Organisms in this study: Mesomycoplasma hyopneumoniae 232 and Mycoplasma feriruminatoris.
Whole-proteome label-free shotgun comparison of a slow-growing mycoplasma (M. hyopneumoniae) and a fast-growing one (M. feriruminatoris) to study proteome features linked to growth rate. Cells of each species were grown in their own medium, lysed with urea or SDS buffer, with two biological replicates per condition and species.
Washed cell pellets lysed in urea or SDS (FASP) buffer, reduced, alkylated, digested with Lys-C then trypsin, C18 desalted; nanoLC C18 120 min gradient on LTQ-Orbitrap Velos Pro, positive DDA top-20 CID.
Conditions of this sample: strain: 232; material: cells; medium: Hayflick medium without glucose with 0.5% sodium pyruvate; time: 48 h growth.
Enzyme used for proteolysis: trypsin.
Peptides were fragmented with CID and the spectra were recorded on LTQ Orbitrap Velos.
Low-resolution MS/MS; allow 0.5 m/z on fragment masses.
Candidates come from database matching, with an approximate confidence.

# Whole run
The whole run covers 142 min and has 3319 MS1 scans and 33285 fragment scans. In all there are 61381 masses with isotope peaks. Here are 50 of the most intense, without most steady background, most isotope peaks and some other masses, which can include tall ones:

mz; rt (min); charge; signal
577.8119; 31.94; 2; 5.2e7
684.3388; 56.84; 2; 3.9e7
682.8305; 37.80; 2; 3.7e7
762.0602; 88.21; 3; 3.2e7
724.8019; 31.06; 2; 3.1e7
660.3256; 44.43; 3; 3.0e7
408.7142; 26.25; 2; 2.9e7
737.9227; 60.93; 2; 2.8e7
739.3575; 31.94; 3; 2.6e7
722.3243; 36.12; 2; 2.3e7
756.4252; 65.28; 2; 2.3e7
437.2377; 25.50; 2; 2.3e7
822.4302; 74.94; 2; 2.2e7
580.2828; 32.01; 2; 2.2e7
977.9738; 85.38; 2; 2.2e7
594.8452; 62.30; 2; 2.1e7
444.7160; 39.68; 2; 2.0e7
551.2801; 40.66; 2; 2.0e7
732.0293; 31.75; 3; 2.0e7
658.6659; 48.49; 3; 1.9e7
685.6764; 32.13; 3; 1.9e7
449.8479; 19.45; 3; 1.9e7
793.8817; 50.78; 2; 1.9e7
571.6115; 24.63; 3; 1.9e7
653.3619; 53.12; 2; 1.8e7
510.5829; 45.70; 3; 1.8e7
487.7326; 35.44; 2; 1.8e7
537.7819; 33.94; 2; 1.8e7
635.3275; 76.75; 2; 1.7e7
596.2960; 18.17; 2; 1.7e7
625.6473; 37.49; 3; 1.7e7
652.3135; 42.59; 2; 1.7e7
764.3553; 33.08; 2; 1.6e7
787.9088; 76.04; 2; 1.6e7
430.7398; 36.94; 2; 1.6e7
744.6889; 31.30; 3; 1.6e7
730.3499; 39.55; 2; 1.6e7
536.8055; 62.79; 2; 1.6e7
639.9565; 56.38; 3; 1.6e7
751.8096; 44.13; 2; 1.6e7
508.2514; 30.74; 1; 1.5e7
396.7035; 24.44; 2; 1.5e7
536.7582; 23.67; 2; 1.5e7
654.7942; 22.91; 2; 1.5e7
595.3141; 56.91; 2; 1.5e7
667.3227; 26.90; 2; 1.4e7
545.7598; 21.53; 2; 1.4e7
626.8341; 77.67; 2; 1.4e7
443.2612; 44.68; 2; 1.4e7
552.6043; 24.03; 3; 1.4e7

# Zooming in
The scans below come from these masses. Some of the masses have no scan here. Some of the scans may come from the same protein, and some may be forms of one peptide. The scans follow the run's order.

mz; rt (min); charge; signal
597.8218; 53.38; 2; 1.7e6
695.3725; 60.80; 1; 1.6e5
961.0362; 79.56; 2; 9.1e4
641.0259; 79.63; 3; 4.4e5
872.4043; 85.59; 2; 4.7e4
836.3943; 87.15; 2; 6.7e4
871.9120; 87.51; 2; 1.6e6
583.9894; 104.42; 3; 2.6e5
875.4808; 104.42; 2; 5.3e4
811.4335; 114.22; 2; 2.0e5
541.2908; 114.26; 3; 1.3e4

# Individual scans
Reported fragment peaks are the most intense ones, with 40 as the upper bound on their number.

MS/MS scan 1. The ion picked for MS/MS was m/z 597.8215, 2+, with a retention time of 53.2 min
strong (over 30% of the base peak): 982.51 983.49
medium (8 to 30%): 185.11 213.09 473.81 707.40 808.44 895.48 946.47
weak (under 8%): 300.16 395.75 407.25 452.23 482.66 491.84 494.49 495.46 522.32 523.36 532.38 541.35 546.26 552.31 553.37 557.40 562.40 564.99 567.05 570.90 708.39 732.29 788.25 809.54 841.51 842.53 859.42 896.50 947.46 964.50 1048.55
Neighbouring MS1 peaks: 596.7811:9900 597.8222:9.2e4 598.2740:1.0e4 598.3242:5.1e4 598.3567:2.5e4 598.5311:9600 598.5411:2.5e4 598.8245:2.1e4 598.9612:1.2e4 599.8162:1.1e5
Candidate peptides: {"LVSSTNADFIK": "very high"}
Ions assigned:
- a2, 185.11
- b2, 213.09
- b3, 300.16
- y3, 407.25
- y9++, 491.84
- y4, 522.32
- y10++, 541.35
- y6, 707.40
- y6 13C, 708.39
- b8, 788.25
- y7, 808.44
- y7 13C, 809.54
- y8, 895.48
- y8 13C, 896.50
- y9-H2O, 964.50
- y9, 982.51
- y9 13C, 983.49
- b10, 1048.55

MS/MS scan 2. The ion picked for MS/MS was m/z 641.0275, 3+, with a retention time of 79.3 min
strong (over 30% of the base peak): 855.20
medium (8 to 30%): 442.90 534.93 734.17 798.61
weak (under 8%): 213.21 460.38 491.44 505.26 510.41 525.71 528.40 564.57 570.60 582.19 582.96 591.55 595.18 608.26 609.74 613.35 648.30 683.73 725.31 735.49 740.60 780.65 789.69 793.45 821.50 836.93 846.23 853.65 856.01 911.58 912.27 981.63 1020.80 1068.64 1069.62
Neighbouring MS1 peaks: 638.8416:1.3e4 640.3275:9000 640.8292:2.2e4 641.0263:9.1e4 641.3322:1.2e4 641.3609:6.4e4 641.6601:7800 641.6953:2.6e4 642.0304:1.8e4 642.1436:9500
Candidate peptides: {"VIIETALLSPHEIADATK": "very high"}
Ions assigned:
- b2, 213.21
- y8++, 442.90
- y9++, 491.44
- y5, 505.26
- a5, 528.40
- y10++, 534.93
- y11++, 591.55
- y13++, 683.73
- y14++, 734.17
- b14-H2O++, 735.49
- b7, 740.60
- y15-H2O++, 789.69
- y15++, 798.61
- y16-H2O++, 846.23
- b8, 853.65
- y16++, 855.20
- y17++, 911.58
- y9, 981.63
- y10, 1068.64
- y10 13C, 1069.62

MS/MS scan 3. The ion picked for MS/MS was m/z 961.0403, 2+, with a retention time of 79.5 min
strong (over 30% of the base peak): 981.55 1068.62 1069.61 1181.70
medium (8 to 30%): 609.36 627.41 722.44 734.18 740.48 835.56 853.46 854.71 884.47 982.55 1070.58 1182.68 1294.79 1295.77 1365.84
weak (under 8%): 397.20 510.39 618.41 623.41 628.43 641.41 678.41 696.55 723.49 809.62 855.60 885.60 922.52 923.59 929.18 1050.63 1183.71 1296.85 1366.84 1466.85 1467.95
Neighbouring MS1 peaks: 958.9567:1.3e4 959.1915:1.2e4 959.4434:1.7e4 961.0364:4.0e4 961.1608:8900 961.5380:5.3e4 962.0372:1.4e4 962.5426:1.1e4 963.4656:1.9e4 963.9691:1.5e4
Same neutral mass as scan 2, at another charge and at about the same time. The peaks in common include scan 2's b7, b8, y9, y10 and y14++.
Candidate peptides: {"VIIETALLSPHEIADATK": "very high"}
Ions assigned:
- b6-H2O, 609.36
- y6, 618.41
- b6, 627.41
- b6 13C, 628.43
- b7-H2O, 722.44
- y14++, 734.18
- b7, 740.48
- b8-H2O, 835.56
- b8, 853.46
- y8, 884.47
- y8 13C, 885.60
- b9-H2O, 922.52
- b9-H2O 13C, 923.59
- y9, 981.55
- y9 13C, 982.55
- y10-H2O, 1050.63
- y10, 1068.62
- y10 13C, 1069.61
- y11, 1181.70
- y11 13C, 1182.68
- y12, 1294.79
- y12 13C, 1295.77
- y13, 1365.84
- y13 13C, 1366.84
- y14, 1466.85
- y14 13C, 1467.95

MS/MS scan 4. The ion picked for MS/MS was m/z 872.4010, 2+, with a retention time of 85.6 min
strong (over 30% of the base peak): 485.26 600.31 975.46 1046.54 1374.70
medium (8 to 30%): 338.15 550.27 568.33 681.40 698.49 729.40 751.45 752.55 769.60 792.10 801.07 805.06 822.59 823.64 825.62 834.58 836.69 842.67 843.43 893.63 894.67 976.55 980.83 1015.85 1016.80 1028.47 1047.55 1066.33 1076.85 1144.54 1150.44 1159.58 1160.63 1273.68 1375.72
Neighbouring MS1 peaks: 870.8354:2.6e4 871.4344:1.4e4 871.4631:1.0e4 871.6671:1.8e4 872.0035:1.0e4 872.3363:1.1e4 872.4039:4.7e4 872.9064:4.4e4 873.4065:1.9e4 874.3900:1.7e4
Candidate peptides: {"AAGGITNLADMEN(+0.98)FYR": "very high"}
Ions assigned:
- y2, 338.15
- y3, 485.26
- b7-NH3, 568.33
- y4, 600.31
- b8-NH3, 681.40
- b8, 698.49
- y5, 729.40
- b9-H2O, 751.45
- b9, 769.60
- y6-NH3, 843.43
- y7, 975.46
- y7 13C, 976.55
- y8-H2O, 1028.47
- y8, 1046.54
- y8 13C, 1047.55
- b12, 1144.54
- y9, 1159.58
- y9 13C, 1160.63
- y10, 1273.68
- y11, 1374.70
- y11 13C, 1375.72

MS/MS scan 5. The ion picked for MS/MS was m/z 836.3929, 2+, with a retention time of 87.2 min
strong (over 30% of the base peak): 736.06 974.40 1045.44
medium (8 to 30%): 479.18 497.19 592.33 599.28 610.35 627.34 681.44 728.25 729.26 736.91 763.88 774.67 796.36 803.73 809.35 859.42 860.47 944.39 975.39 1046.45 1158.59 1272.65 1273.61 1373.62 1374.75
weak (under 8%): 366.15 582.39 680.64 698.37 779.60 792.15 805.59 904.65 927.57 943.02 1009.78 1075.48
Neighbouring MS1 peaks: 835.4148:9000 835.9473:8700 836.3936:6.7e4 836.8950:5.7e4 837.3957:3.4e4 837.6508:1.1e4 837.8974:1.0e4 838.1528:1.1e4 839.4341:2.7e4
Candidate peptides: {"AGGITNLADMENFYR": "very high"}
Ions assigned:
- b6-NH3, 497.19
- y4-NH3, 582.39
- y4, 599.28
- b7-NH3, 610.35
- b7, 627.34
- b8-NH3, 681.44
- b8, 698.37
- y5, 728.25
- y5 13C, 729.26
- b9-NH3, 796.36
- y6, 859.42
- y6 13C, 860.47
- b10-NH3, 927.57
- b10, 944.39
- y7, 974.40
- y7 13C, 975.39
- y8, 1045.44
- y8 13C, 1046.45
- y9, 1158.59
- y10, 1272.65
- y10 13C, 1273.61
- y11, 1373.62
- y11 13C, 1374.75

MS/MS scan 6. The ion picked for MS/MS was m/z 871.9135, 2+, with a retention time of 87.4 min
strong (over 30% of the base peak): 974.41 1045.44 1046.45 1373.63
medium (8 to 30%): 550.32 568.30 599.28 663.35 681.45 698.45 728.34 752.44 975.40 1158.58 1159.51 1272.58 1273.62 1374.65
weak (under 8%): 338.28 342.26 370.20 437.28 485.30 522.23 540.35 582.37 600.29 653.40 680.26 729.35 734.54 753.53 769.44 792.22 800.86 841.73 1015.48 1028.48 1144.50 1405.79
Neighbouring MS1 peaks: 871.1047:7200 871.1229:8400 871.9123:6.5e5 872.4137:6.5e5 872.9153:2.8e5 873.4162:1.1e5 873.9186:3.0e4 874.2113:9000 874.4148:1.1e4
Relative to scan 4, the neutral mass is about 0.97 Da lighter. Recurring here: scan 4's b8, b9, b12, y2 and y3.
Candidate peptides: {"AAGGITNLADMENFYR": "very high"}
Ions assigned:
- y2, 338.28
- a5, 342.26
- b5, 370.20
- y3, 485.30
- b7-NH3, 568.30
- y4-NH3, 582.37
- y4, 599.28
- y4 13C, 600.29
- b8-H2O, 680.26
- b8-NH3, 681.45
- b8, 698.45
- y5, 728.34
- y5 13C, 729.35
- b9-NH3, 752.44
- b9-NH3 13C, 753.53
- b9, 769.44
- y14++, 800.86
- y7, 974.41
- y7 13C, 975.40
- b11, 1015.48
- y8-NH3, 1028.48
- y8, 1045.44
- y8 13C, 1046.45
- b12, 1144.50
- y9, 1158.58
- y9 13C, 1159.51
- y10, 1272.58
- y10 13C, 1273.62
- y11, 1373.63
- y11 13C, 1374.65
- b14, 1405.79

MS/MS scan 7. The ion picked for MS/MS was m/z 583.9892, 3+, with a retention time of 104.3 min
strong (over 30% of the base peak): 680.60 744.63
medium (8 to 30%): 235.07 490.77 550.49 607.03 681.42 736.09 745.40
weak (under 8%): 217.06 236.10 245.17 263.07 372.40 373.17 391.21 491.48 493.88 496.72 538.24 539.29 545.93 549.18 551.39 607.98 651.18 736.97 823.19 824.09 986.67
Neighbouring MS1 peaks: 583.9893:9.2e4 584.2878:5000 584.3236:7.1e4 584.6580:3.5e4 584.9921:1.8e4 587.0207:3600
Candidate peptides: {"DFQFIINEINQIKK": "high"}
Ions assigned:
- a2, 235.07
- b2, 263.07
- b3-H2O, 373.17
- b3, 391.21
- y12-H2O+++, 490.77
- y8++, 493.88
- y12+++, 496.72
- b4, 538.24
- b4 13C, 539.29
- y13+++, 545.93
- y9++, 550.49
- y10++, 607.03
- y11++, 680.60
- y12++, 744.63
- y8, 986.67

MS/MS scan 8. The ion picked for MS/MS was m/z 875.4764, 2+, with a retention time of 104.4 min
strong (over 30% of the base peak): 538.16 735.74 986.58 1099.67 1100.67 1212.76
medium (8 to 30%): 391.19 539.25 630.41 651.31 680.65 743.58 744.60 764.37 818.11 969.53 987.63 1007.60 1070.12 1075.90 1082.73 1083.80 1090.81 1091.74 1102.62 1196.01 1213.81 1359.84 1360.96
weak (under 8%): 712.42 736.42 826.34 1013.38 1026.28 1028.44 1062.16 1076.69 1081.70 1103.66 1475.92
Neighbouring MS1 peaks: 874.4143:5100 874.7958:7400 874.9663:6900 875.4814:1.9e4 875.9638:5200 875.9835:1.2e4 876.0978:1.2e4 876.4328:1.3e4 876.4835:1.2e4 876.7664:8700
Same neutral mass as scan 7, in a different charge state and at about the same time. Recurring here: that scan's b3, b4, y8 and y11++.
Candidate peptides: {"DFQFIINEINQIKK": "high"}
Ions assigned:
- b3, 391.19
- b4, 538.16
- b4 13C, 539.25
- y5, 630.41
- b5, 651.31
- y11++, 680.65
- y12-H2O++, 735.74
- a6, 736.42
- y6, 743.58
- b6, 764.37
- y13++, 818.11
- y8-NH3, 969.53
- y8, 986.58
- y8 13C, 987.63
- b8, 1007.60
- y9-H2O, 1081.70
- y9-NH3, 1082.73
- y9-NH3 13C, 1083.80
- y9, 1099.67
- y9 13C, 1100.67
- b9-H2O, 1102.62
- y10, 1212.76
- y10 13C, 1213.81
- y11, 1359.84
- y11 13C, 1360.96
- b12, 1475.92

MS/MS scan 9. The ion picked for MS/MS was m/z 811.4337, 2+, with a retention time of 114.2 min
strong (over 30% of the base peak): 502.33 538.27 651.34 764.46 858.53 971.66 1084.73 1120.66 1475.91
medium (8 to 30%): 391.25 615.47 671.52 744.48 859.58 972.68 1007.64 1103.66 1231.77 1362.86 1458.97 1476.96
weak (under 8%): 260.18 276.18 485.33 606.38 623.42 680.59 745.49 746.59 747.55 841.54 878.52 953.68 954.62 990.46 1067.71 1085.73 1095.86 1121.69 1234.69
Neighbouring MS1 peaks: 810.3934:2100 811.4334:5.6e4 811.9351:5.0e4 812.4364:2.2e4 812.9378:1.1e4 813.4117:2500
Compared with scan 8, the neutral mass is about 128.09 Da lighter. Shared peaks include scan 8's b3, b4, b5, b6, b8 and b12. Moved by the same mass: scan 8's y5 to 502.33 (y4 here), y6 to 615.47 (y5 here), y8 to 858.53 (y7 here), y9 to 971.66 (y8 here), y10 to 1084.73 (y9 here).
Candidate peptides: {"DFQFIINEINQIK": "very high"}
Ions assigned:
- y2, 260.18
- b3, 391.25
- y4-NH3, 485.33
- y4, 502.33
- b4, 538.27
- y5, 615.47
- a5, 623.42
- b5, 651.34
- y11-H2O++, 671.52
- y11++, 680.59
- y6, 744.48
- y6 13C, 745.49
- b6-H2O, 746.59
- b6, 764.46
- y7-NH3, 841.54
- y7, 858.53
- y7 13C, 859.58
- b7, 878.52
- y8-H2O, 953.68
- y8-NH3, 954.62
- y8, 971.66
- y8 13C, 972.68
- b8-NH3, 990.46
- b8, 1007.64
- y9-NH3, 1067.71
- y9, 1084.73
- y9 13C, 1085.73
- b9-NH3, 1103.66
- b9, 1120.66
- b9 13C, 1121.69
- y10, 1231.77
- b10, 1234.69
- b11, 1362.86
- b12, 1475.91
- b12 13C, 1476.96

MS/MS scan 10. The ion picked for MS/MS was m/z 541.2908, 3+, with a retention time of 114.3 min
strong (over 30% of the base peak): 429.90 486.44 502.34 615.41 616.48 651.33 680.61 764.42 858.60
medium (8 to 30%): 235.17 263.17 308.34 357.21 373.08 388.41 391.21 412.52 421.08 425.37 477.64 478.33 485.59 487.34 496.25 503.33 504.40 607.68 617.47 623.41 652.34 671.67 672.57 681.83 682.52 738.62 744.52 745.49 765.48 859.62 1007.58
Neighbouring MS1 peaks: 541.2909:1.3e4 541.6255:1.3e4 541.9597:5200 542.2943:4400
Same neutral mass as scan 9, in a different charge state and at about the same time. Recurring here: scan 9's b5, b6, b8, y4, y5, y6, y7 and y11++.
Candidate peptides: {"DFQFIINEINQIK": "very high"}
Ions assigned:
- a2, 235.17
- b2, 263.17
- y5++, 308.34
- y3, 388.41
- b3, 391.21
- y7++, 429.90
- y8++, 486.44
- y4, 502.34
- y4 13C, 503.33
- y5, 615.41
- b5, 651.33
- b5 13C, 652.34
- y11++, 680.61
- b12++, 738.62
- y6, 744.52
- y6 13C, 745.49
- b6, 764.42
- b6 13C, 765.48
- y7, 858.60
- y7 13C, 859.62
- b8, 1007.58

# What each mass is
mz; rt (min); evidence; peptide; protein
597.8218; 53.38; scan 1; LVSSTNADFIK; deoC
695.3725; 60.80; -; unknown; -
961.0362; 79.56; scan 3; VIIETALLSPHEIADATK; deoC
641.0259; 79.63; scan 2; VIIETALLSPHEIADATK; deoC
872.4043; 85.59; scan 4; AAGGITNLADMEN(+0.98)FYR; deoC
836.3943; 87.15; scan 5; AGGITNLADMENFYR; deoC
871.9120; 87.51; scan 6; AAGGITNLADMENFYR; deoC
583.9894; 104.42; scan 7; DFQFIINEINQIKK; deoC
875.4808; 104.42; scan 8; DFQFIINEINQIKK; deoC
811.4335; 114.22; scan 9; DFQFIINEINQIK; deoC
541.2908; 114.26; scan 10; DFQFIINEINQIK; deoC

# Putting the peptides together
- Scans 1, 2, 3, 4, 5, 6, 7, 8, 9 and 10: 6 peptides of Deoxyribose-phosphate aldolase (deoC, Q600B2, Mesomycoplasma hyopneumoniae). These scans cover residues 101-114, 123-151 and 181-196 of its 221 residues.